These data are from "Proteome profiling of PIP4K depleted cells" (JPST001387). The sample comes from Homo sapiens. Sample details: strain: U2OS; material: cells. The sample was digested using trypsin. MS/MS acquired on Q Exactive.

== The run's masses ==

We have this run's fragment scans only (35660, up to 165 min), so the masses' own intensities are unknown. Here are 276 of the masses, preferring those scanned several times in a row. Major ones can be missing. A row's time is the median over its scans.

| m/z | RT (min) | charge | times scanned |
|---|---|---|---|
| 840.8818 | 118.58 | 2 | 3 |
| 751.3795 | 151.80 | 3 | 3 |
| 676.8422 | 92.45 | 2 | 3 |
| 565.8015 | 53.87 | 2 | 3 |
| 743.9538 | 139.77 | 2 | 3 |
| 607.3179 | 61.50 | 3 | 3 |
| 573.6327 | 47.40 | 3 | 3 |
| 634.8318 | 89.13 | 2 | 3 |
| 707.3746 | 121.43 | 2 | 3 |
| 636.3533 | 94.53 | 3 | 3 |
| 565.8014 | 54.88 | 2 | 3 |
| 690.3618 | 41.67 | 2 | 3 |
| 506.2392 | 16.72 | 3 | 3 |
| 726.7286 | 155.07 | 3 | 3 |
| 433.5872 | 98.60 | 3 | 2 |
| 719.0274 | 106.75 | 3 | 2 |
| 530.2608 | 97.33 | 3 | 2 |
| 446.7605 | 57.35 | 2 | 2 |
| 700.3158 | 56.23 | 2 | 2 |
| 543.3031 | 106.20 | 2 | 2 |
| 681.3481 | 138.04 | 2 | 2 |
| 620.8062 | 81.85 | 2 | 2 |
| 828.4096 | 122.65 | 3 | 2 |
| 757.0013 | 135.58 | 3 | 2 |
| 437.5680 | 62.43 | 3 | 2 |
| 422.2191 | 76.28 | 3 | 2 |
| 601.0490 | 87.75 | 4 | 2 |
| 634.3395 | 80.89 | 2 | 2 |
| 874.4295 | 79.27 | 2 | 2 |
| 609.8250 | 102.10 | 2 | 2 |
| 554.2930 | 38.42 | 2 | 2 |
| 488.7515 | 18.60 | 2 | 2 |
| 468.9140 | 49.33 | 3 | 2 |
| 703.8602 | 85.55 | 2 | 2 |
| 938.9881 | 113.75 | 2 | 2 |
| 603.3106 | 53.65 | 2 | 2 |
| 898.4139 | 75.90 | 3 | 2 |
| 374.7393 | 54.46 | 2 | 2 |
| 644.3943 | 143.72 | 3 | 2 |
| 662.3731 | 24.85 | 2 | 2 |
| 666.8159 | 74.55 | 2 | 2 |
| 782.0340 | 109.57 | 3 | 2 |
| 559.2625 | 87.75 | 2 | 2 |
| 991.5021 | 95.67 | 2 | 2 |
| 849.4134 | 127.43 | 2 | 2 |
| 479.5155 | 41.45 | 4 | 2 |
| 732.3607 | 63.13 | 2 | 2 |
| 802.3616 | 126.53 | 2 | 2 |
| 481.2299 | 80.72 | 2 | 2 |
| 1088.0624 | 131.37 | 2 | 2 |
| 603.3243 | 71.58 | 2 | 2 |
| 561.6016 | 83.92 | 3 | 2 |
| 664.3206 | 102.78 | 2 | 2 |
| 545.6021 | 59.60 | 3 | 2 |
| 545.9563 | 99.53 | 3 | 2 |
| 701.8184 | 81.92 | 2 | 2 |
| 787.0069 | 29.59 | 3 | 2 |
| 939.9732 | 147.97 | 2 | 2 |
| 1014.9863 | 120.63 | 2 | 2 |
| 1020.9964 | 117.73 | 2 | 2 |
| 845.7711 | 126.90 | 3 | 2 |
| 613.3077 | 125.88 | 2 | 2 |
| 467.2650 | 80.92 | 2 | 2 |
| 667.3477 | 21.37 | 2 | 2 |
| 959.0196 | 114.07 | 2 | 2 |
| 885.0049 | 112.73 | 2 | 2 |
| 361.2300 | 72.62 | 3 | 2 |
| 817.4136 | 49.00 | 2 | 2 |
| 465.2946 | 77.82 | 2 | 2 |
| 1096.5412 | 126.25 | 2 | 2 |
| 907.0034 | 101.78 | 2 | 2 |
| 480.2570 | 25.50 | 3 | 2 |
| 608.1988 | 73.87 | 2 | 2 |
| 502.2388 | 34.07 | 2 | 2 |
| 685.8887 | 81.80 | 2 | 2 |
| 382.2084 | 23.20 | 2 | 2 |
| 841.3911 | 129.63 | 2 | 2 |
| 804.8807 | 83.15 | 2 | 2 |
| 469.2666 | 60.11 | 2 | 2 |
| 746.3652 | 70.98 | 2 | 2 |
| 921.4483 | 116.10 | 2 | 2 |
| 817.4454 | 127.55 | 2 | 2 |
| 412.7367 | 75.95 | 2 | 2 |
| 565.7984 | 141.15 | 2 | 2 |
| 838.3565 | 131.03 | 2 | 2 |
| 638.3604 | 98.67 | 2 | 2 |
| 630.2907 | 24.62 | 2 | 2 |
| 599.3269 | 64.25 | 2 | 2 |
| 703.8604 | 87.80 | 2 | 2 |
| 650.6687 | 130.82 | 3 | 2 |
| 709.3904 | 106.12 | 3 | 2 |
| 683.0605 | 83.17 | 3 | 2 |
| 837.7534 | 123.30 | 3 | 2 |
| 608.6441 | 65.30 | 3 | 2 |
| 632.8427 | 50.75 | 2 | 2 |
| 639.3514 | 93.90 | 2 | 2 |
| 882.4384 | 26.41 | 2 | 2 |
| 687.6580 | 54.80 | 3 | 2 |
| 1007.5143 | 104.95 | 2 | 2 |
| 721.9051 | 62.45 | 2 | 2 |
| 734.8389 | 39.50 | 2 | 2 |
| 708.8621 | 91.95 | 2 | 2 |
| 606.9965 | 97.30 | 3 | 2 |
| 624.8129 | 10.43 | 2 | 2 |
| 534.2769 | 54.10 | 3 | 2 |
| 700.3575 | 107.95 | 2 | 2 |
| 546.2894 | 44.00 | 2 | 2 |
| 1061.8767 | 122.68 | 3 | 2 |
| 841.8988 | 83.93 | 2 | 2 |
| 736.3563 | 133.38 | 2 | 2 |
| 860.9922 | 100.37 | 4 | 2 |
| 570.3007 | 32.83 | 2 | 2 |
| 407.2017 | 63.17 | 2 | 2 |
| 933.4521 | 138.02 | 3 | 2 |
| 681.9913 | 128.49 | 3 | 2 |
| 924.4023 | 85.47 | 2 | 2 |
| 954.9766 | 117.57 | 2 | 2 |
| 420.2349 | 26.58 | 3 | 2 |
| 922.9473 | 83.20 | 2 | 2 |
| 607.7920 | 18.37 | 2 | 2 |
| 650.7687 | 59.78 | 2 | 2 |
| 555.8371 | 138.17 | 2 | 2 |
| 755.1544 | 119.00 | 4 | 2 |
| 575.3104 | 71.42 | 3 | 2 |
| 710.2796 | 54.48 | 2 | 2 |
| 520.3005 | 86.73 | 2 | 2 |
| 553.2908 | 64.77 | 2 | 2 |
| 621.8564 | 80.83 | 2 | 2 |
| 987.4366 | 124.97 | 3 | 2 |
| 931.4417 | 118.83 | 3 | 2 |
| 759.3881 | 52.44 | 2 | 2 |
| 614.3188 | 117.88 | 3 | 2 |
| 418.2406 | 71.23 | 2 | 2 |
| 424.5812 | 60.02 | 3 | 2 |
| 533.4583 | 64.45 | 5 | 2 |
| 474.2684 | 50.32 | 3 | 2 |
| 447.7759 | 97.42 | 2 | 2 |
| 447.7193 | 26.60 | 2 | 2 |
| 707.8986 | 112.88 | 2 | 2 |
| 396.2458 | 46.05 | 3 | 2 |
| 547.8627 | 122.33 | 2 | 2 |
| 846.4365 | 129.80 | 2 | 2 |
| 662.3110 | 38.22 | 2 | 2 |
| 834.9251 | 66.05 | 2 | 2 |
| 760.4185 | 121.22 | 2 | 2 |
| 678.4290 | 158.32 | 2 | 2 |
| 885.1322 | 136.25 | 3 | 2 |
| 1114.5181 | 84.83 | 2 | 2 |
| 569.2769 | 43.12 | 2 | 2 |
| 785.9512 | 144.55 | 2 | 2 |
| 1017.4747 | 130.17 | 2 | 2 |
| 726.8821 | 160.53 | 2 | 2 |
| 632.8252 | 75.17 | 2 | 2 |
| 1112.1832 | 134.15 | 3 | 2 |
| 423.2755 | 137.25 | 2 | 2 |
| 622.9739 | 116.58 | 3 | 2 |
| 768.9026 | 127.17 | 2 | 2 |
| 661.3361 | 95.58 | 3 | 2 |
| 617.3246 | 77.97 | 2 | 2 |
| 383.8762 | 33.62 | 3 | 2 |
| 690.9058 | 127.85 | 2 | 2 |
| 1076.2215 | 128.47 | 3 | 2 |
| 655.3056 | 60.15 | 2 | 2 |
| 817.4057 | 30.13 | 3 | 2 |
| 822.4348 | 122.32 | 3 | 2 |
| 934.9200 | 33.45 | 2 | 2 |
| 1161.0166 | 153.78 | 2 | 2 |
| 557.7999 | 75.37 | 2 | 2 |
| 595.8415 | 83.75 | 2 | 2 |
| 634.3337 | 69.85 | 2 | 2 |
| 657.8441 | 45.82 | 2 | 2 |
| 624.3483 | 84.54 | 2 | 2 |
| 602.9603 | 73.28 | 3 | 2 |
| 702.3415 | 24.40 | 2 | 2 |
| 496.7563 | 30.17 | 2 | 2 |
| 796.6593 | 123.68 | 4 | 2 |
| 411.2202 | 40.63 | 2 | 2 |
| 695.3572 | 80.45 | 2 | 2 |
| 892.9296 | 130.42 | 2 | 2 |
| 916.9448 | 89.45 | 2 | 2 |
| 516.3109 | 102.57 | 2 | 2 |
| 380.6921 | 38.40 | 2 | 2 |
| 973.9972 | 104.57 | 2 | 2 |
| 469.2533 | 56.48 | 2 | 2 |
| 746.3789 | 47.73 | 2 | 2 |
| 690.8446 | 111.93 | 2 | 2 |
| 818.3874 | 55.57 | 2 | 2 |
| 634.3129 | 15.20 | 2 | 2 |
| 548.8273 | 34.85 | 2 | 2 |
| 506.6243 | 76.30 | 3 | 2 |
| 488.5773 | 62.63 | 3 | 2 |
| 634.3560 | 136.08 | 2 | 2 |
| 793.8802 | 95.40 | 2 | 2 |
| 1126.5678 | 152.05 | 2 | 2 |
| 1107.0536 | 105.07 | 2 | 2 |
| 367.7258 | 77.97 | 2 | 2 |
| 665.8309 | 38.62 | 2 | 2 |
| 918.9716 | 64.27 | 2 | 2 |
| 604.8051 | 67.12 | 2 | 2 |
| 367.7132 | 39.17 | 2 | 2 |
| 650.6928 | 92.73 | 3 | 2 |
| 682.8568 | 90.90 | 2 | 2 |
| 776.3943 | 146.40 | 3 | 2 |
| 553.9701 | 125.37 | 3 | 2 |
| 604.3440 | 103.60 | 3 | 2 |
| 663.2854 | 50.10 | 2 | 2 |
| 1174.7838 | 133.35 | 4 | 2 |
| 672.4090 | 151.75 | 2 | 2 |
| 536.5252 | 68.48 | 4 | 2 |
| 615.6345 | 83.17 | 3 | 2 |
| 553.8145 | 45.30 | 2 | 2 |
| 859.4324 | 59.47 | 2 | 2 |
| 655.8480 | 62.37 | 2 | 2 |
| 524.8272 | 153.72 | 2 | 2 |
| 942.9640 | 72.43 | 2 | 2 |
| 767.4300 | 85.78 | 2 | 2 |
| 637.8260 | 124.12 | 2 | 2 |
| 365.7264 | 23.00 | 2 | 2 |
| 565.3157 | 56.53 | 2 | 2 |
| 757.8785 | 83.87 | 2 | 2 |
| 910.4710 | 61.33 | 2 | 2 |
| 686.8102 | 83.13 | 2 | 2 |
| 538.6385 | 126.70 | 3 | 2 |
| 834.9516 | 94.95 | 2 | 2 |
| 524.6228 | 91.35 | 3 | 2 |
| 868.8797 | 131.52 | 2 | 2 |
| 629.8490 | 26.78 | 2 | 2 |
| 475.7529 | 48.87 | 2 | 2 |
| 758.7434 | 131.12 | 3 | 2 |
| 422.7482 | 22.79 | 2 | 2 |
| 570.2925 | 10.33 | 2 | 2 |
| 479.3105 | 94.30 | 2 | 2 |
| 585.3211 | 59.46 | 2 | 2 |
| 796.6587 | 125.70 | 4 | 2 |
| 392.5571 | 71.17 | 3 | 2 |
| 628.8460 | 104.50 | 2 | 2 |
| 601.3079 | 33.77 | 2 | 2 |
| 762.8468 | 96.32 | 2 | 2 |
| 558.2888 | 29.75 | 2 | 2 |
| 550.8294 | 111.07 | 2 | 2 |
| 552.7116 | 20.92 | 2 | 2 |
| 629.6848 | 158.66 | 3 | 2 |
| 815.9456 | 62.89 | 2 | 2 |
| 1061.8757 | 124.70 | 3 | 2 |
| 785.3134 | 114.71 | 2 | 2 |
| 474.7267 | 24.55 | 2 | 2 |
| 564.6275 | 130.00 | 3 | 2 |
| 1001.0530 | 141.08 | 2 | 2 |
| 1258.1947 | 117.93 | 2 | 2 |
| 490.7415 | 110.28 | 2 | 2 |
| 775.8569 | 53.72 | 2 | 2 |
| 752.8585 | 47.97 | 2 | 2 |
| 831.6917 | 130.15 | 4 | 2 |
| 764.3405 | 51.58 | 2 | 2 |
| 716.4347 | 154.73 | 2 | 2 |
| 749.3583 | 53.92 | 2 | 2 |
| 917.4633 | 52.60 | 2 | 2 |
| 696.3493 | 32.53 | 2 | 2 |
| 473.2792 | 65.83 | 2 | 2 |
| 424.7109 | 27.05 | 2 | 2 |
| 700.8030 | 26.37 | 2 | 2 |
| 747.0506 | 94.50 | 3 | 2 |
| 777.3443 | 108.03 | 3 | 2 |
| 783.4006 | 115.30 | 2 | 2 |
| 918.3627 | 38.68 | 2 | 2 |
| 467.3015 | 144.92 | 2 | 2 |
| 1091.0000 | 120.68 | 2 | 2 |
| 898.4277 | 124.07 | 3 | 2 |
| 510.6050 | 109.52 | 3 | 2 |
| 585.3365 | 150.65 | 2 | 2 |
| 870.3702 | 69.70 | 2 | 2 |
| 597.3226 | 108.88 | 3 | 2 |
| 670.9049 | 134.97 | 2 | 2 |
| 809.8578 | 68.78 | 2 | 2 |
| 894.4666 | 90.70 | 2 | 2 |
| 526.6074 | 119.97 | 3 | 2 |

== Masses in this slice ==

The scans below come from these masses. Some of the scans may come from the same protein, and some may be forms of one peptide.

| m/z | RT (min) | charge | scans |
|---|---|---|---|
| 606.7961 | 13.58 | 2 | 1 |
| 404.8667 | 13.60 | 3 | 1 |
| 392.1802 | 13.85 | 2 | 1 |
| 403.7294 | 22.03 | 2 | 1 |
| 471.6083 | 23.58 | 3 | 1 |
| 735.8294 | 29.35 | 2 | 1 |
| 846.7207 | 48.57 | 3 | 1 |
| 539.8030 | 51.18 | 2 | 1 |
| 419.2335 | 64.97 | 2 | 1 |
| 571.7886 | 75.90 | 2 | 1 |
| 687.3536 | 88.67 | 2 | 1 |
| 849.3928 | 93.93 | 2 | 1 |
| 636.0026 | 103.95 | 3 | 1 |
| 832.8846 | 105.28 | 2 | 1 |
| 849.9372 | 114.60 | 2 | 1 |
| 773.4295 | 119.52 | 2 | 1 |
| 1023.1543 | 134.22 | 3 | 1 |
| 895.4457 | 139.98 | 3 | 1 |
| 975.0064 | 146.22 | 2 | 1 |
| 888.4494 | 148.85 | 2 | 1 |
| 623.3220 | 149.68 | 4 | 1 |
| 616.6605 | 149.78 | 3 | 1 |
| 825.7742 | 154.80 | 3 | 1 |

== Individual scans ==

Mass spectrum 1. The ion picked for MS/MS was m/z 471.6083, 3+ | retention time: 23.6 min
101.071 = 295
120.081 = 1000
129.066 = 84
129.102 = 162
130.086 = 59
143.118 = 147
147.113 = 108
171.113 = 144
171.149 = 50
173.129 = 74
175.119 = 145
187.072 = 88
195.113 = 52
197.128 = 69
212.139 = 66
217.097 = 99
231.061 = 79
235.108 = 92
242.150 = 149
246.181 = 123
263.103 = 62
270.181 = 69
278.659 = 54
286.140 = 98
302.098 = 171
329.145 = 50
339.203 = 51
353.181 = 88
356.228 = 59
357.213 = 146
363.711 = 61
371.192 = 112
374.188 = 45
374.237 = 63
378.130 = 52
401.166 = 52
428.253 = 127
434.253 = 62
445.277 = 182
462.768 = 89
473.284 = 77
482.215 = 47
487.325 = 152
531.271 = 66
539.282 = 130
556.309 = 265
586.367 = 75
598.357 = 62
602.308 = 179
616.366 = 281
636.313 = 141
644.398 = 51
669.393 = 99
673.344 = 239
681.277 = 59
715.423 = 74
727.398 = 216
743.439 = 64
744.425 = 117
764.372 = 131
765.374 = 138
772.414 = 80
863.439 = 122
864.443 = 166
Peptide candidates:
1) KVEAQLQELQVK: 0.99
Annotation: 101.07 imm Q; 129.10 y1-18; 130.09 y1-17; 147.11 y1; 246.18 y2; 278.66 b5^2; 329.15 int(EAQ); 339.20 b3-18; 353.18 int(LQE-18); 356.23 y3-18; 357.21 b3; 363.71 y6-18^2; 371.19 int(LQE); 374.24 y3; 428.25 b4; 487.33 y4; 539.28 b5-17; 556.31 b5; 598.36 y5-18; 616.37 y5; 669.39 b6; 727.40 y6-17; 744.43 y6

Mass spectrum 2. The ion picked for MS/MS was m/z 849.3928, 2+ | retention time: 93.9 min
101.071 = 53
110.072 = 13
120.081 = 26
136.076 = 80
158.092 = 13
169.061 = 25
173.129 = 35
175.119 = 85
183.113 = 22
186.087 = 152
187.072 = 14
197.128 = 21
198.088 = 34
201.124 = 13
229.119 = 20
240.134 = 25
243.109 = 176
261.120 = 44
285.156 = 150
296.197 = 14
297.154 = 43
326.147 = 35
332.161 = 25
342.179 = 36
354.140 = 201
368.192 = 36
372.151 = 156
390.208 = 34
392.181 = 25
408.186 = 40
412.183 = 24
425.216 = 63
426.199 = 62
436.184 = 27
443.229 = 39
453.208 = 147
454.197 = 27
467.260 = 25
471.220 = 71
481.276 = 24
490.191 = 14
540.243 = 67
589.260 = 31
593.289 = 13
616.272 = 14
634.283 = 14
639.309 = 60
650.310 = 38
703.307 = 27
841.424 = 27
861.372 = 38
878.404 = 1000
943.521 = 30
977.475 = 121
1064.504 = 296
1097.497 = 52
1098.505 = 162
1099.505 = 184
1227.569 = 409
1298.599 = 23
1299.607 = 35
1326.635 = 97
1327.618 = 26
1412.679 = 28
Peptide candidates:
1) EGGQVYSVPMGGMMVR: 0.99
Annotation: 101.07 imm Q; 136.08 imm Y; 158.09 y1-17; 169.06 b2-18; 175.12 y1; 186.09 int(GQ); 187.07 b2; 197.13 int(VP); 243.11 int(GGQ); 285.16 int(GQV); 342.18 int(GGQV); 354.14 b4-18; 372.15 b4; 453.21 b5-18; 454.20 b5-17; 471.22 b5; 593.29 y5; 616.27 b6-18; 634.28 b6; 650.31 y6; 703.31 b7-18; 861.37 y8-17; 878.40 y8; 977.48 y9; 1064.50 y10; 1227.57 y11; 1326.64 y12

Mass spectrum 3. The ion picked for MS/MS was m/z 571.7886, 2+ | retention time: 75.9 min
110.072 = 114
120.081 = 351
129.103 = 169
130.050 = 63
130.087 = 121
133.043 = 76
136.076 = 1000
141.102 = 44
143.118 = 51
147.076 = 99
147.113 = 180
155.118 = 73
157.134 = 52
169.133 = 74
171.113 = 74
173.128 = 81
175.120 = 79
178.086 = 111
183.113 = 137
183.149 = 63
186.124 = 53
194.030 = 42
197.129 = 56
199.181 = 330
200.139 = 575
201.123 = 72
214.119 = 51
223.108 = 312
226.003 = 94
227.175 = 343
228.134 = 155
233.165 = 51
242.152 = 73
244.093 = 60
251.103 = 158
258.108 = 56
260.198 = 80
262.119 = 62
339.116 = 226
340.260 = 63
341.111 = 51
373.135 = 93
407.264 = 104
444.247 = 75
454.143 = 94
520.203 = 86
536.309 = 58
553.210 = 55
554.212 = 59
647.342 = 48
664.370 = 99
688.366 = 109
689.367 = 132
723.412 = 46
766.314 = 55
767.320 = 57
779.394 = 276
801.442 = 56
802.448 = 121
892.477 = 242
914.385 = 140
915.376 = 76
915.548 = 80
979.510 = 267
Peptide candidates:
1) YSIDQEFLK: 0.99
Annotation: 120.08 imm F; 129.10 y1-18; 130.09 y1-17; 136.08 imm Y; 147.11 y1; 223.11 a2; 251.10 b2; 260.20 y2; 373.14 int(DQE); 407.26 y3; 520.20 int(DQEF); 536.31 y4; 647.34 y5-17; 664.37 y5; 779.39 y6; 892.48 y7; 979.51 y8

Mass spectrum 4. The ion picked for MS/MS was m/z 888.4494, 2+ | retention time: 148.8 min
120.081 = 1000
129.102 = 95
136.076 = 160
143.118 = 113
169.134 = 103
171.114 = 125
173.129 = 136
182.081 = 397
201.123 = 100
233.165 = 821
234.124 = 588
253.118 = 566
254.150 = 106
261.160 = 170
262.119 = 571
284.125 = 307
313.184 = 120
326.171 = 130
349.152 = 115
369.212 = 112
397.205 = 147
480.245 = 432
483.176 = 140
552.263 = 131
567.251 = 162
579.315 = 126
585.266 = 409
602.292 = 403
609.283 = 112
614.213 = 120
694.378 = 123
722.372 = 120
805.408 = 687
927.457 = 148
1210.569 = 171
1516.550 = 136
Peptide candidates:
1) NFSGPVPDLPEGITVAY: 0.90
Annotation: 120.08 imm F; 136.08 imm Y; 143.12 int(GI-28); 171.11 int(GI); 173.13 int(TV-28); 182.08 y1; 201.12 int(TV); 234.12 a2; 253.12 y2; 254.15 int(GPV); 262.12 b2; 284.13 int(PEG); 326.17 int(PDL); 349.15 b3; 397.21 int(LPEG); 552.26 int(PDLPE); 585.27 b6-17; 602.29 b6; 609.28 int(PDLPEG); 927.46 b9; 1210.57 b12

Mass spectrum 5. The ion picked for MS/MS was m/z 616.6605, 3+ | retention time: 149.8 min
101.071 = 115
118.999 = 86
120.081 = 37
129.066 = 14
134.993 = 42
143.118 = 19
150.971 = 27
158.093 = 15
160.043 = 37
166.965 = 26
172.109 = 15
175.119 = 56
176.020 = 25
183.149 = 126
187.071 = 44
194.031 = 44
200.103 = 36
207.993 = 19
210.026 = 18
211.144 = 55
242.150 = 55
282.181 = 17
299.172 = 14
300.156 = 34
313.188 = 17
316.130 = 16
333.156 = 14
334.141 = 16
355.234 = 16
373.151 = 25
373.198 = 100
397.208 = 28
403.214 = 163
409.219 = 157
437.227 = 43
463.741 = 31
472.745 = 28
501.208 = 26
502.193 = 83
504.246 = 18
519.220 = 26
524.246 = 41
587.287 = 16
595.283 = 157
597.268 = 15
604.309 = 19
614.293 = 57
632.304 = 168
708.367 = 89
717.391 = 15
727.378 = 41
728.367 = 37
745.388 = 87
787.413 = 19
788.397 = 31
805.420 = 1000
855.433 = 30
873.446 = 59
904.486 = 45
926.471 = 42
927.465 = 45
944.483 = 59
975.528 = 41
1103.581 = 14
Peptide candidates:
1) QGFGELLQAVPLADSFR: 0.99
Annotation: 101.07 a1; 120.08 imm F; 158.09 a2; 172.11 int(QA-28); 175.12 y1; 183.15 int(PL-28); 187.07 int(GE); 200.10 int(QA); 211.14 int(PL); 242.15 int(LQ); 282.18 int(PLA); 299.17 int(QAV); 300.16 int(GEL); 313.19 int(LQA); 316.13 b3-17; 333.16 b3; 334.14 int(FGE); 355.23 int(LLQ); 373.15 b4-17; 397.21 int(PLAD); 403.21 y7^2; 409.22 y3; 501.21 b5-18; 502.19 b5-17; 519.22 b5; 524.25 y4; 595.28 y5; 604.31 a6; 614.29 b6-18; 632.30 b6; 708.37 y6; 717.39 a7; 727.38 b7-18; 728.37 b7-17; 745.39 b7; 787.41 y7-18; 788.40 y7-17; 805.42 y7; 855.43 b8-18; 873.45 b8; 904.49 y8; 926.47 b9-18; 927.47 b9-17; 944.48 b9; 975.53 y9; 1103.58 y10

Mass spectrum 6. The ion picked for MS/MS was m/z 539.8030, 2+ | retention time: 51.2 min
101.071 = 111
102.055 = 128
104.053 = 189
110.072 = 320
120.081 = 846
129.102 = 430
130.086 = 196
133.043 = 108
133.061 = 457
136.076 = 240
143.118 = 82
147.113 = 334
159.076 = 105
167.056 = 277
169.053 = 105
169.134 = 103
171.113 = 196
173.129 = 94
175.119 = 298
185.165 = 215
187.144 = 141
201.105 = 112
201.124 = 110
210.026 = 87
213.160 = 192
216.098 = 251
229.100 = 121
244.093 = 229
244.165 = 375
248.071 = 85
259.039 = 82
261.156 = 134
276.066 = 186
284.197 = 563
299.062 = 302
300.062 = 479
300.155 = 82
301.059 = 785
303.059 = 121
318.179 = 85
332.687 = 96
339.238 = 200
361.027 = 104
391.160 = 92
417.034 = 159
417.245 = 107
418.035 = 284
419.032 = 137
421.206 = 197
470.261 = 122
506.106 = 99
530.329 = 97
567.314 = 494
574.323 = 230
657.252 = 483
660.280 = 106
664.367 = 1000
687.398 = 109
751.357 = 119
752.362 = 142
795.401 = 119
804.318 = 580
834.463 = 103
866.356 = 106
Peptide candidates:
1) LGLMPPPEPK: 0.99
Annotation: 102.06 imm E; 104.05 imm M; 129.10 y1-18; 130.09 y1-17; 143.12 a2; 147.11 y1; 171.11 b2; 244.17 y2; 284.20 b3; 332.69 y6^2; 421.21 int(PPPE); 470.26 y4; 567.31 y5; 664.37 y6; 795.40 y7

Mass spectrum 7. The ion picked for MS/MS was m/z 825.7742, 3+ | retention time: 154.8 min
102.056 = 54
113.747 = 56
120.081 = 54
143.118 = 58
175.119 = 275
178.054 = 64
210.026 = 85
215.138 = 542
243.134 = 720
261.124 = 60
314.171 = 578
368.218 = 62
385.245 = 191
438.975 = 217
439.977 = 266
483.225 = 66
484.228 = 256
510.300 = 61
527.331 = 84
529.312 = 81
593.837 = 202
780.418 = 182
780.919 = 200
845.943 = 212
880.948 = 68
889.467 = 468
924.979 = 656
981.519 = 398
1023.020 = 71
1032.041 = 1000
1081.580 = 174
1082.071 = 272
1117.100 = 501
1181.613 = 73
Peptide candidates:
1) LEAVTLASMLMEENFLRPVGVR: 0.99
Annotation: 102.06 imm E; 120.08 imm F; 175.12 y1; 215.14 a2; 243.13 b2; 314.17 b3; 385.25 int(AVTL); 510.30 y5-17; 527.33 y5; 529.31 y9^2; 593.84 y10^2; 780.42 y13^2; 780.92 y13^2+i; 845.94 y14^2; 880.95 y15-17^2; 889.47 y15^2; 924.98 y16^2; 981.52 y17^2; 1032.04 y18^2; 1081.58 y19^2; 1117.10 y20^2; 1181.61 y21^2

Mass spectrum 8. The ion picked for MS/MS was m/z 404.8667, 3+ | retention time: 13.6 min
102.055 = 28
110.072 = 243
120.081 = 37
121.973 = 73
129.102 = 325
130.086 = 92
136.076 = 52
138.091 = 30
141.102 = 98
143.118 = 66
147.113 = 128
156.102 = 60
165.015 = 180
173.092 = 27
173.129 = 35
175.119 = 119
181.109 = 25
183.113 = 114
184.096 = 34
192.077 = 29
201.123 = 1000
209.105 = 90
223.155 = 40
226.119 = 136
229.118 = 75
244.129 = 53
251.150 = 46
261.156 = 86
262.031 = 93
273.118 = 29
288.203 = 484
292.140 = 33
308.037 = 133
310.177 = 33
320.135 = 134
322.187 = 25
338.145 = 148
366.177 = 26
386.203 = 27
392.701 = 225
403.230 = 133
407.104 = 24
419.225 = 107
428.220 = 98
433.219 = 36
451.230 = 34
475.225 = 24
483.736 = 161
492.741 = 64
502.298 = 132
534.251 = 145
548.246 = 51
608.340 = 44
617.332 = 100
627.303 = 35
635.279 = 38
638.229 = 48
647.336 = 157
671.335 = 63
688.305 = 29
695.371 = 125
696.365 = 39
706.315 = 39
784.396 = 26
Peptide candidates:
1) DLEAHIDSANK: 0.99
Annotation: 102.06 imm E; 110.07 imm H; 129.10 y1-18; 130.09 y1-17; 147.11 y1; 181.11 int(AH-28); 201.12 a2; 209.11 int(AH); 223.16 int(HI-28); 229.12 b2; 244.13 y2-17; 251.15 int(HI); 261.16 y2; 273.12 int(SAN); 320.14 int(EAH-18); 322.19 int(AHI); 338.15 int(EAH); 366.18 int(HID); 392.70 y7^2; 419.23 y4; 428.22 y8^2; 451.23 int(LEAH); 483.74 y9-18^2; 492.74 y9^2; 534.25 y5; 548.25 b5-18; 647.34 y6; 784.40 y7

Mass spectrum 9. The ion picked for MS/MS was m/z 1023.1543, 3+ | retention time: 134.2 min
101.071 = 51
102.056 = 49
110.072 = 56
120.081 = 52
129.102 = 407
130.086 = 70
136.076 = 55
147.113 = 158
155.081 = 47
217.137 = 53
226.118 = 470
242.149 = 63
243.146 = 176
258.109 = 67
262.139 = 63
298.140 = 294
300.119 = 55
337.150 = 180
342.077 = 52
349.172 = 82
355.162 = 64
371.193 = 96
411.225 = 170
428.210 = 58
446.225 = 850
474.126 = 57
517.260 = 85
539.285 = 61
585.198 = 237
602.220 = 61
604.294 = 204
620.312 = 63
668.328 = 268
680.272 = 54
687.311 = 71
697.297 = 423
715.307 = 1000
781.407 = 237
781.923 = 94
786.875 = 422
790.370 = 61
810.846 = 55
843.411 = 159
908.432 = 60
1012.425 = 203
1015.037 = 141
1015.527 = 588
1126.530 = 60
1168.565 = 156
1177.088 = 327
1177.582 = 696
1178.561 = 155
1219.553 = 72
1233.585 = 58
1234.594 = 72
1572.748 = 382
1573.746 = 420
Peptide candidates:
1) C[+57.0215]SEN[-17.0265]KLPAELQELPGLSHQYWSAPSDK: 0.60
Annotation: 101.07 imm Q; 102.06 imm E; 110.07 imm H; 129.10 y1-18; 130.09 y1-17; 136.08 imm Y; 147.11 y1; 155.08 int(PG); 226.12 int(N[-17.0265]K); 242.15 int(LQ); 258.11 int(QE); 262.14 y2; 298.14 int(PAE); 300.12 int(PSD); 337.15 int(EN[-17.0265]K-18); 349.17 y3; 355.16 int(EN[-17.0265]K); 371.19 int(ELQ); 411.23 int(LPAE); 428.21 y4-18; 446.23 y4; 474.13 b4; 517.26 y5; 539.29 int(PAELQ); 585.20 b5-17; 602.22 b5; 604.29 y6; 620.31 int(PGLSHQ); 668.33 int(PAELQE); 687.31 a6; 697.30 b6-18; 715.31 b6; 786.88 y14^2; 790.37 y7; 843.41 y15^2; 1012.43 b9; 1168.57 y21-17^2; 1177.09 y21^2; 1177.58 y21^2+i; 1572.75 y14; 1573.75 y14+i

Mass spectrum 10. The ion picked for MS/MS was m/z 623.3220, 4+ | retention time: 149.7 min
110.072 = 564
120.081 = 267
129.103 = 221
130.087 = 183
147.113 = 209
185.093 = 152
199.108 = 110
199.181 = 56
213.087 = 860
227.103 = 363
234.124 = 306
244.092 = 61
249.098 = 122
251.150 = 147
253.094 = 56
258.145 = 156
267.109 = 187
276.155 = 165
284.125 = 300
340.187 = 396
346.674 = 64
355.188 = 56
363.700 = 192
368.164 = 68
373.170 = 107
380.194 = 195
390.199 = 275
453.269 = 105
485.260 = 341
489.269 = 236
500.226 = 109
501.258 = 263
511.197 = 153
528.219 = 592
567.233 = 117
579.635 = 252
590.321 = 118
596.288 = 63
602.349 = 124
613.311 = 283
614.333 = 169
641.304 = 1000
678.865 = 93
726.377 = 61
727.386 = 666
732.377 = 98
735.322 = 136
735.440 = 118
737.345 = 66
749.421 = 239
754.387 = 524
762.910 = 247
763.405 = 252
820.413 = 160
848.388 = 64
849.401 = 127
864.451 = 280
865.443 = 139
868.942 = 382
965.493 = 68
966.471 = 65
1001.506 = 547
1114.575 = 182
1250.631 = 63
Peptide candidates:
1) NFEHLIPDAPELIHDFLVNEK: 0.99
Annotation: 110.07 imm H; 120.08 imm F; 129.10 y1-18; 130.09 y1-17; 147.11 y1; 185.09 int(PD-28); 199.11 int(PE-28); 213.09 int(PD); 227.10 int(PE); 234.12 a2; 244.09 int(NE); 249.10 int(EH-18); 251.15 int(HL); 253.09 int(HD); 258.15 y2-18; 267.11 int(EH); 276.16 y2; 284.13 int(PDA); 340.19 int(PEL); 373.17 y3-17; 380.19 int(EHL); 390.20 y3; 453.27 int(PELI); 485.26 y12^3; 489.27 y4; 500.23 a4; 501.26 y8^2; 511.20 b4-17; 528.22 b4; 579.64 y15^3; 602.35 y5; 613.31 a5; 614.33 y10^2; 641.30 b5; 678.87 y11^2; 727.39 y12^2; 749.42 y6; 754.39 b6; 762.91 y13^2; 763.41 y13^2+i; 820.41 y14^2; 864.45 y7; 868.94 y15^2; 966.47 b8; 1001.51 y8; 1114.58 y9

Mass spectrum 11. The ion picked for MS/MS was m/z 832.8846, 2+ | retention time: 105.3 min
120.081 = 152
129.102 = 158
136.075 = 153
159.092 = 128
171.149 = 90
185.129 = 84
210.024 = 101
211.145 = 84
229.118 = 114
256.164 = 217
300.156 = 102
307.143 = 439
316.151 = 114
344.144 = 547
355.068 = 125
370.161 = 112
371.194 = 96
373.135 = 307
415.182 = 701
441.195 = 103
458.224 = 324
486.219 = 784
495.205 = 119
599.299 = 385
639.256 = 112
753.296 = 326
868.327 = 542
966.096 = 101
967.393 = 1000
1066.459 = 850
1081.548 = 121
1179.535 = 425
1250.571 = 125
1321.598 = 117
Peptide candidates:
1) DDIAALVVDNGSGMC[+57.0215]K: 0.99
Annotation: 129.10 y1-18; 185.13 int(IA); 229.12 int(DI); 256.16 int(IAA); 300.16 int(DIA); 307.14 y2; 316.15 a3; 344.14 b3; 371.19 int(DIAA); 415.18 b4; 458.22 a5; 486.22 b5; 495.21 y4; 599.30 b6; 639.26 y6; 753.30 y7; 868.33 y8; 967.39 y9; 1066.46 y10; 1179.54 y11; 1250.57 y12; 1321.60 y13

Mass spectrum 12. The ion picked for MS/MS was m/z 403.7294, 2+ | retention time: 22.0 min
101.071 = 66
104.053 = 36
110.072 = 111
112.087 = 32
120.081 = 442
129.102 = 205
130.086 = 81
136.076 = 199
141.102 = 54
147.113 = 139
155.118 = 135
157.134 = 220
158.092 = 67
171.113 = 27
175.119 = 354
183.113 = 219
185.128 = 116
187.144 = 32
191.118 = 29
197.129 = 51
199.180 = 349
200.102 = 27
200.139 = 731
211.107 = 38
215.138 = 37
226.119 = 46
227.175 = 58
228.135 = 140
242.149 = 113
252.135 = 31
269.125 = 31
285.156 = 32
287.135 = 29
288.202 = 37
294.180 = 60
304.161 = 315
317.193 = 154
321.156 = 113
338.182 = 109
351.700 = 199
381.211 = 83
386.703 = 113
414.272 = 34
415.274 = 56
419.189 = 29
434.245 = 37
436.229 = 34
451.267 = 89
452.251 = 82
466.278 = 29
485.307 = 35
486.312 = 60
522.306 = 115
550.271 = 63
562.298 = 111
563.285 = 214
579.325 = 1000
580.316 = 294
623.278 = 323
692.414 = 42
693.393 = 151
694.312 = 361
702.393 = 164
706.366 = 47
Peptide candidates:
1) NLGALYR: 0.99
Annotation: 112.09 imm R-17; 136.08 imm Y; 158.09 y1-17; 175.12 y1; 200.14 a2; 211.11 b2-17; 228.14 b2; 285.16 b3; 321.16 y2-17; 338.18 y2; 434.25 y3-17; 451.27 y3; 452.25 b5-17; 522.31 y4; 562.30 y5-17; 579.33 y5; 692.41 y6
Probable co-eluting peptide: IAGFDER (2+), giving 185.13 b2; 242.15 b3; 304.16 y2; 419.19 y3; 623.28 y5; 694.31 y6

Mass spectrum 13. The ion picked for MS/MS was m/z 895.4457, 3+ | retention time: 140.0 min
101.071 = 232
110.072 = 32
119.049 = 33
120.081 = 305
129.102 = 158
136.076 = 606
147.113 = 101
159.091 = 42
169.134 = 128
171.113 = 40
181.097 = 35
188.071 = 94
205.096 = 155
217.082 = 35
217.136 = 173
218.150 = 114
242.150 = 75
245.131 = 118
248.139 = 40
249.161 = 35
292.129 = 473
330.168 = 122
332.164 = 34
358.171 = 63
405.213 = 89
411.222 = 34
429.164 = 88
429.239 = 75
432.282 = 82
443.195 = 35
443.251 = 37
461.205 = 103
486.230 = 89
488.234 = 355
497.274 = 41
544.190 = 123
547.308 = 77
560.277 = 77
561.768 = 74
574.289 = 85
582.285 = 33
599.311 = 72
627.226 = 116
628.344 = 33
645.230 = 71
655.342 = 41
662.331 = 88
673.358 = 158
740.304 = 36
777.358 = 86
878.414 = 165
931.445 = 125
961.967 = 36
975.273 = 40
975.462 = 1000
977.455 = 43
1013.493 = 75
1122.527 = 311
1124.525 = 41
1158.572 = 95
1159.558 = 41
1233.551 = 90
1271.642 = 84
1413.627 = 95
Peptide candidates:
1) LMSELVSNGVQIYQFPTDDDTIAK: 0.99
Annotation: 101.07 imm Q; 120.08 imm F; 129.10 y1-18; 136.08 imm Y; 147.11 y1; 217.08 int(SE); 217.14 a2; 218.15 y2; 242.15 int(QI); 245.13 b2; 292.13 int(YQ); 332.16 b3; 358.17 int(VSNG); 405.21 int(QIY); 429.16 int(PTDD); 432.28 y4; 443.20 b4-18; 461.21 b4; 488.23 y9^2; 544.19 int(PTDDD); 547.31 y5; 561.77 y10^2; 574.29 b5; 645.23 int(PTDDDT); 655.34 b6-18; 662.33 y6; 673.36 b6; 777.36 y7; 878.41 y8; 931.45 b9; 975.46 y9; 1013.49 b10-17; 1122.53 y10; 1158.57 b11; 1233.55 y11-17

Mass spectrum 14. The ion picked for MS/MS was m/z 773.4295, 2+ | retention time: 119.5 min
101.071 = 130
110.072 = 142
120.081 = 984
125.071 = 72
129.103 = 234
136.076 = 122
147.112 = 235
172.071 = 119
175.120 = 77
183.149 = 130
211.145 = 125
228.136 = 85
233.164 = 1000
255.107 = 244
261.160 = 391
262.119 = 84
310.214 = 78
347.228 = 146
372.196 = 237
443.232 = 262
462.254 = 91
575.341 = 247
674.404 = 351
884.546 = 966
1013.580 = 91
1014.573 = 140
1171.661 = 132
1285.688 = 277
Peptide candidates:
1) LFNGTEPIVLDSLK: 0.99
Annotation: 120.08 imm F; 129.10 y1-18; 147.11 y1; 172.07 int(NG); 183.15 int(PI-28); 211.15 int(PI); 233.16 a2; 261.16 b2; 262.12 int(FN); 310.21 int(PIV); 347.23 y3; 462.25 y4; 575.34 y5; 674.40 y6; 884.55 y8; 1013.58 y9; 1171.66 y11; 1285.69 y12

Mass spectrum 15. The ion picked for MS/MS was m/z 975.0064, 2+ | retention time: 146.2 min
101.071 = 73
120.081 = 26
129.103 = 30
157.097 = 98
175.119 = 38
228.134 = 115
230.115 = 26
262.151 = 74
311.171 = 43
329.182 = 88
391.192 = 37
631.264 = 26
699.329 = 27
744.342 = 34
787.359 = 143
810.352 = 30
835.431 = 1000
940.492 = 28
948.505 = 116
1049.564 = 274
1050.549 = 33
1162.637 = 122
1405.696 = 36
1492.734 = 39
Peptide candidates:
1) [+43.0058]-LATQSNEITIPVTFESR: 0.90
Annotation: 101.07 imm Q; 120.08 imm F; 129.10 a1; 157.10 b1; 175.12 y1; 228.13 b2; 230.12 int(TQ); 262.15 y2; 311.17 b3-18; 329.18 b3; 391.19 y3; 787.36 b7; 835.43 y7; 1049.56 y9; 1162.64 y10

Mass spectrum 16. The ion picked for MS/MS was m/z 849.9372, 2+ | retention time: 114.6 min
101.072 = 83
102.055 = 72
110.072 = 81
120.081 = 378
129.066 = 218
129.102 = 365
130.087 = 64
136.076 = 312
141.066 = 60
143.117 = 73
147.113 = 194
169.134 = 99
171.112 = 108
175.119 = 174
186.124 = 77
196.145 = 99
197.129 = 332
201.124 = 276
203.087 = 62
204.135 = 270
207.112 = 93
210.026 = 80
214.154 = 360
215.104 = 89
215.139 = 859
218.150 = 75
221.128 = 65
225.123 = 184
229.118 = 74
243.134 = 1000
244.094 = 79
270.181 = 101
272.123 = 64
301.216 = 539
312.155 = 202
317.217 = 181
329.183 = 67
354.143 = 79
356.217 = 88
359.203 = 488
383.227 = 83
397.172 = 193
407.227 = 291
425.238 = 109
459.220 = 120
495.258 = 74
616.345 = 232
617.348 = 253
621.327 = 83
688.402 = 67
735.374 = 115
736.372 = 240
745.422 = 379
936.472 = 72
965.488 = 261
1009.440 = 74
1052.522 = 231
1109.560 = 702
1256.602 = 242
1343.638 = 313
Peptide candidates:
1) EIISFGSGYGGNSLLGK: 0.99
Annotation: 102.06 a1; 120.08 imm F; 129.10 y1-18; 130.09 y1-17; 136.08 imm Y; 143.12 int(LG-28); 147.11 y1; 171.11 int(LG); 186.12 y2-18; 201.12 int(IS); 204.14 y2; 215.14 a2; 225.12 b2-18; 243.13 b2; 317.22 y3; 356.22 b3; 425.24 b4-18; 688.40 y7; 745.42 y8; 965.49 y10; 1052.52 y11; 1109.56 y12; 1343.64 y14

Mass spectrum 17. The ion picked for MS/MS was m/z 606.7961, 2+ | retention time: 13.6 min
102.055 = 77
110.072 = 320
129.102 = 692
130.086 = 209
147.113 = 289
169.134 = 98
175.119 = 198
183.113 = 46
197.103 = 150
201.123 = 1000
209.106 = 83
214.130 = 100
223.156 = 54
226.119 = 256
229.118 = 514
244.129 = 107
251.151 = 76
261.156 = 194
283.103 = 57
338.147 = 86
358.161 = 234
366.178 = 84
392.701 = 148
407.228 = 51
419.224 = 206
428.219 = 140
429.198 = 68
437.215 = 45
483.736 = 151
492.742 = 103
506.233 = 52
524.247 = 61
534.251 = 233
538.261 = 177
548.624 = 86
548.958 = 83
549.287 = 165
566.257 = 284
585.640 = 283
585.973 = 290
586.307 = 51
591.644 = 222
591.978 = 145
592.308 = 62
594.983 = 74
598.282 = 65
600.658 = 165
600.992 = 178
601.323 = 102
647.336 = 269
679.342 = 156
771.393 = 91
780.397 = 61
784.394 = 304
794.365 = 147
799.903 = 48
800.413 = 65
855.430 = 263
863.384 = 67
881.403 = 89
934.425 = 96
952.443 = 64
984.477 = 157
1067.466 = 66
The same neutral mass as scan 8, in a different charge state and at about the same time. The peaks in common include scan 8's y2, y4, y5, y6, y7, y7^2, y8^2 and y9^2.
Peptide candidates:
1) DLEAHIDSANK: 0.99
Annotation: 102.06 imm E; 110.07 imm H; 129.10 y1-18; 130.09 y1-17; 147.11 y1; 201.12 a2; 223.16 int(HI-28); 229.12 b2; 244.13 y2-17; 251.15 int(HI); 261.16 y2; 338.15 int(EAH); 358.16 b3; 366.18 int(HID); 392.70 y7^2; 419.22 y4; 428.22 y8^2; 429.20 b4; 437.22 int(AHID); 483.74 y9-18^2; 492.74 y9^2; 534.25 y5; 538.26 a5; 549.29 y10^2; 566.26 b5; 598.28 prec-17^2; 647.34 y6; 679.34 b6; 784.39 y7; 794.37 b7; 855.43 y8; 863.38 b8-18; 881.40 b8; 934.43 b9-18; 952.44 b9; 984.48 y9

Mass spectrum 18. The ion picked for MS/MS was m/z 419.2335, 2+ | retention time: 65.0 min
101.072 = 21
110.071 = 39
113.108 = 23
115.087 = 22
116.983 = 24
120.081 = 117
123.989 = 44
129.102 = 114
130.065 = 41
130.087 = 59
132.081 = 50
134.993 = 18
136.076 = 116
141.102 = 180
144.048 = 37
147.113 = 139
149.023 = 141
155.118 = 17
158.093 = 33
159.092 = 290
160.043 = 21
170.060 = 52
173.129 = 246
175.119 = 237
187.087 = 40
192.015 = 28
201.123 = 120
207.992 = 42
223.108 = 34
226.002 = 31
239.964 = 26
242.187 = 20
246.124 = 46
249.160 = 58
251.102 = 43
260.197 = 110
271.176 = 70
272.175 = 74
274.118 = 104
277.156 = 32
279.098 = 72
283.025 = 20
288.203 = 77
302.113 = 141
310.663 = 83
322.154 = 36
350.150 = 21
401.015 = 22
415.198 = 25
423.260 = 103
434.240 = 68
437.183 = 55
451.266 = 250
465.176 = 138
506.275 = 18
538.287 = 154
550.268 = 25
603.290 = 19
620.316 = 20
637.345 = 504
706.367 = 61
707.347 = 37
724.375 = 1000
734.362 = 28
Peptide candidates:
1) LSRGNYK: 0.50
2) LSGRNYK: 0.20
The peaks leave doubt about the order of one residue pair.
Annotation (top candidate): 129.10 y1-18; 130.09 y1-17; 136.08 imm Y; 147.11 y1; 173.13 a2; 201.12 b2; 310.66 y5-17^2; 620.32 y5-17; 637.35 y5; 706.37 y6-18; 707.35 y6-17; 724.38 y6

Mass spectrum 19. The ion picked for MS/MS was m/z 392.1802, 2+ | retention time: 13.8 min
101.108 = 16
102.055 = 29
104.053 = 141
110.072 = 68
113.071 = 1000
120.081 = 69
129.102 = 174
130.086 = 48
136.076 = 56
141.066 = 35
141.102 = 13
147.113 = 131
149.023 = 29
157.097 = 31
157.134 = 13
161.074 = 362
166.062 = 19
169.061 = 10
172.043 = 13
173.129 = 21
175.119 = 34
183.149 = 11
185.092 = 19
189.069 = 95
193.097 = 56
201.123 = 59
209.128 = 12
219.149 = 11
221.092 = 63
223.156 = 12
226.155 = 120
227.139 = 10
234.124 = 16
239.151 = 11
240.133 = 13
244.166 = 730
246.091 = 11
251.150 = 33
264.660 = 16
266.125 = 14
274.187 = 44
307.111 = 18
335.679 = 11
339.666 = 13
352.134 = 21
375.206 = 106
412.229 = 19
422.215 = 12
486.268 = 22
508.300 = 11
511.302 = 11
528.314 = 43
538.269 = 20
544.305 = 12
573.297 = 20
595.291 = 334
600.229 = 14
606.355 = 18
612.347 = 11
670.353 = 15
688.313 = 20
Peptide candidates:
1) GMGYMPK: 0.99
Annotation: 101.11 imm K; 104.05 imm M; 129.10 y1-18; 130.09 y1-17; 136.08 imm Y; 147.11 y1; 161.07 a2; 189.07 b2; 193.10 int(GY-28); 221.09 int(GY); 226.16 y2-18; 227.14 y2-17; 244.17 y2; 246.09 b3; 352.13 int(MGY); 375.21 y3; 538.27 y4; 595.29 y5

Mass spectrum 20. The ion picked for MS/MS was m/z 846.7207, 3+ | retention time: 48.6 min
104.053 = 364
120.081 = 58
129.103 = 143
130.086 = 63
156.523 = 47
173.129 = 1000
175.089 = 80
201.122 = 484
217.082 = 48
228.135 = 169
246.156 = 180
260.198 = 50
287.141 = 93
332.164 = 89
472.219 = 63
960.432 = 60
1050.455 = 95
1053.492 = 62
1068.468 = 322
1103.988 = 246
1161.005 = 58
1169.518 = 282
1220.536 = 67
Peptide candidates:
1) SLMASEEEYSTKEDKYEEEIK: 0.90
Annotation: 104.05 imm M; 129.10 y1-18; 130.09 y1-17; 173.13 a2; 201.12 b2; 217.08 int(SE); 260.20 y2; 332.16 b3; 472.22 b5-18; 960.43 y15^2; 1053.49 y8; 1068.47 y17^2; 1103.99 y18^2; 1161.01 y19-17^2; 1169.52 y19^2

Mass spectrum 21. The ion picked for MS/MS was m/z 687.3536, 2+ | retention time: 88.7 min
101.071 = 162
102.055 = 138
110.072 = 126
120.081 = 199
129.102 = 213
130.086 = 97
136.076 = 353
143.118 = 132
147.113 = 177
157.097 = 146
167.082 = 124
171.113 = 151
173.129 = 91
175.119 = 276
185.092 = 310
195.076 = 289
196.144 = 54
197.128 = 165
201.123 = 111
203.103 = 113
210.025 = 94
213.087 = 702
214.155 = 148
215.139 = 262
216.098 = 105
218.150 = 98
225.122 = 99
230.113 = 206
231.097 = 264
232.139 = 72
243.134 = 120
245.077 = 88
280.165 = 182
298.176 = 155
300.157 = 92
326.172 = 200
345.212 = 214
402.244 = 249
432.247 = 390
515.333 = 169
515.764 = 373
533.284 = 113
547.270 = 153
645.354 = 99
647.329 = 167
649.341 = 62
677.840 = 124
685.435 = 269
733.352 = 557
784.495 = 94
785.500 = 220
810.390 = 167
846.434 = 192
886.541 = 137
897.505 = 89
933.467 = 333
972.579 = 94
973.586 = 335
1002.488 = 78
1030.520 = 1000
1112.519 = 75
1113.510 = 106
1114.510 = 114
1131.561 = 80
Peptide candidates:
1) ETLPSIWDSPTK: 0.99
Annotation: 102.06 a1; 129.10 y1-18; 130.09 y1-17; 147.11 y1; 203.10 a2; 213.09 b2-18; 231.10 b2; 280.17 int(LPS-18); 298.18 int(LPS); 326.17 b3-18; 345.21 y3; 432.25 y4; 515.76 y9^2; 547.27 y5; 733.35 y6; 846.43 y7; 933.47 y8; 1030.52 y9

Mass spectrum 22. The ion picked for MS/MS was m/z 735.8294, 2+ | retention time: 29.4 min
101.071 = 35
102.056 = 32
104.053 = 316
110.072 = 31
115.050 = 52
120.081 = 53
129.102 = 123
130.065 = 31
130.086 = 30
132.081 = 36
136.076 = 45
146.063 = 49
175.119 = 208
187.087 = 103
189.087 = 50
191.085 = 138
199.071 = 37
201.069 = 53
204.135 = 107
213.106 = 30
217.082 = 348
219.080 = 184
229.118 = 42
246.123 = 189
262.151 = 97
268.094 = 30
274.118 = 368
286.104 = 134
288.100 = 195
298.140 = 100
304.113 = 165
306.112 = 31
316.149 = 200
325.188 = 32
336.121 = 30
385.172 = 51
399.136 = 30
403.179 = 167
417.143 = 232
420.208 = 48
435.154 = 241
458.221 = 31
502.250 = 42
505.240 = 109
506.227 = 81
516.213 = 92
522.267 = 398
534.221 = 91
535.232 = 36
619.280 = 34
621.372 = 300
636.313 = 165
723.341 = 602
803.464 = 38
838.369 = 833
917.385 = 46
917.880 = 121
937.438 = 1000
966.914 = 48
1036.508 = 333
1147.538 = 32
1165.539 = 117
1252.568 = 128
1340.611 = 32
Peptide candidates:
1) MSSEVVDSNPYSR: 0.99
Annotation: 102.06 imm E; 104.05 imm M; 136.08 imm Y; 175.12 y1; 189.09 int(SE-28); 191.09 a2; 199.07 int(SE-18); 201.07 b2-18; 217.08 int(SE); 219.08 b2; 229.12 int(EV); 262.15 y2; 286.10 int(SSE-18); 288.10 b3-18; 298.14 int(SEV-18); 304.11 int(SSE); 306.11 b3; 316.15 int(SEV); 403.18 int(SSEV); 417.14 b4-18; 435.15 b4; 505.24 y4-17; 506.23 a5; 516.21 b5-18; 522.27 y4; 534.22 b5; 619.28 y5-17; 636.31 y5; 723.34 y6; 838.37 y7; 937.44 y8; 1036.51 y9; 1147.54 y10-18; 1165.54 y10

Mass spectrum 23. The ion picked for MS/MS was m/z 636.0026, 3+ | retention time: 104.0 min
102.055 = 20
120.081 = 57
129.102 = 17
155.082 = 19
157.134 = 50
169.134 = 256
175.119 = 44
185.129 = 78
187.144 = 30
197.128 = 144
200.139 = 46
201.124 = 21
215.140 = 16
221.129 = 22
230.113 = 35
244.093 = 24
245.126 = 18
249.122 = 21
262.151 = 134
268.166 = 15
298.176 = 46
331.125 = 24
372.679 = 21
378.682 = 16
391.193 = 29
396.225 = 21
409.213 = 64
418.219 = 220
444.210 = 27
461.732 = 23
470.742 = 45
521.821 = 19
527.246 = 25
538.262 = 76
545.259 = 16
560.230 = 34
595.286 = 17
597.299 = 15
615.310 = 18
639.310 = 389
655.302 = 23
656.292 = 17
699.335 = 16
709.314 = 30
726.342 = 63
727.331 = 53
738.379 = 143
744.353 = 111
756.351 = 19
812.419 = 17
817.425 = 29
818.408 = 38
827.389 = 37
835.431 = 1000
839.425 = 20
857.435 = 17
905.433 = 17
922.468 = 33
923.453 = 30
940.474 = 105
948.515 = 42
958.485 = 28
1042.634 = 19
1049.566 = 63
Against scan 15, this peptide measures about 43.01 Da lighter. Recurring here: scan 15's y1, y2, y3, y7 and y9. Shifted by that mass: that scan's b2 to 185.13, b7 to 744.35.
Peptide candidates:
1) LATQSNEITIPVTFESR: 0.99
Annotation: 102.06 imm E; 120.08 imm F; 157.13 a2; 169.13 int(PV-28); 175.12 y1; 185.13 b2; 187.14 int(IT-28); 197.13 int(PV); 201.12 int(VT); 215.14 int(IT); 221.13 int(TF-28); 230.11 int(TQ); 244.09 int(NE); 245.13 y2-17; 249.12 int(TF); 262.15 y2; 268.17 b3-18; 298.18 int(PVT); 331.13 int(SNE); 391.19 y3; 396.23 b4-18; 409.21 y7-18^2; 418.22 y7^2; 444.21 int(SNEI); 538.26 y4; 597.30 b6-18; 615.31 b6; 639.31 y5; 726.34 b7-18; 727.33 b7-17; 738.38 y6; 744.35 b7; 817.43 y7-18; 818.41 y7-17; 835.43 y7; 839.43 b8-18; 857.44 b8; 940.47 b9-18; 948.52 y8; 958.49 b9; 1049.57 y9

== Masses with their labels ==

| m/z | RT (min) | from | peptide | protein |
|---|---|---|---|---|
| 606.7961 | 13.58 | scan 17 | DLEAHIDSANK | MYH9 |
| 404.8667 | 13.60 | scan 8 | DLEAHIDSANK | MYH9 |
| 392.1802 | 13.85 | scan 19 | GMGYMPK | CORO1C (or a close relative) |
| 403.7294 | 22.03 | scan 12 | NLGALYR | KLC1 (or a close relative) |
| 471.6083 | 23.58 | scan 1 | KVEAQLQELQVK | MYH9 |
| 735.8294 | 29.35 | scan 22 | MSSEVVDSNPYSR | UBA5 |
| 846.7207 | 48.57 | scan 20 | SLMASEEEYSTKEDKYEEEIK | a variant or close relative of TPM2 |
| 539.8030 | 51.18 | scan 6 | LGLMPPPEPK | PRPF3 |
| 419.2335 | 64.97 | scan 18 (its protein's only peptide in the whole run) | LSRGNYK (uncertain) | SCAF4, if the peptide is right (rests on one peptide) |
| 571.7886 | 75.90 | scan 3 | YSIDQEFLK | NLN |
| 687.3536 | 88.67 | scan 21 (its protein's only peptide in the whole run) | ETLPSIWDSPTK | ALG5 (rests on one peptide) |
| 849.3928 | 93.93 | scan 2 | EGGQVYSVPMGGMMVR | PSMB6 |
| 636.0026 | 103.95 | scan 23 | LATQSNEITIPVTFESR | HSPB1 |
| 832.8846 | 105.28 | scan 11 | DDIAALVVDNGSGMC[+57.0215]K | ACTB |
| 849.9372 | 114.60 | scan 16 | EIISFGSGYGGNSLLGK | PCK2 (or a close relative) |
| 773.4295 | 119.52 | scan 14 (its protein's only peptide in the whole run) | LFNGTEPIVLDSLK | KCTD15 (rests on one peptide) |
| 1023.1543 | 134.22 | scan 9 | C[+57.0215]SEN[-17.0265]KLPAELQELPGLSHQYWSAPSDK (uncertain) | APEX1, if the peptide is right |
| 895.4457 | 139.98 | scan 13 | LMSELVSNGVQIYQFPTDDDTIAK | SEPTIN10 |
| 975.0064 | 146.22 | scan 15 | [+43.0058]-LATQSNEITIPVTFESR | HSPB1 |
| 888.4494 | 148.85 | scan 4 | NFSGPVPDLPEGITVAY | UBA5 |
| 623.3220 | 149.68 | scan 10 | NFEHLIPDAPELIHDFLVNEK | COPB1 |
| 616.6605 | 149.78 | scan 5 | QGFGELLQAVPLADSFR | APEX1 |
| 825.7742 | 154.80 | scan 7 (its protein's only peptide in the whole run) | LEAVTLASMLMEENFLRPVGVR | PLEK2 (rests on one peptide) |

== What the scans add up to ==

- Scans 1, 8 and 17: 2 peptides of Myosin-9 (MYH9, P35579). These scans cover residues 1249-1260 and 1621-1631 of its 1960 residues.
- Scans 4 and 22: 2 peptides of Ubiquitin-like modifier-activating enzyme 5 (UBA5, Q9GZZ9). These scans cover residues 43-55 and 356-372 of its 404 residues.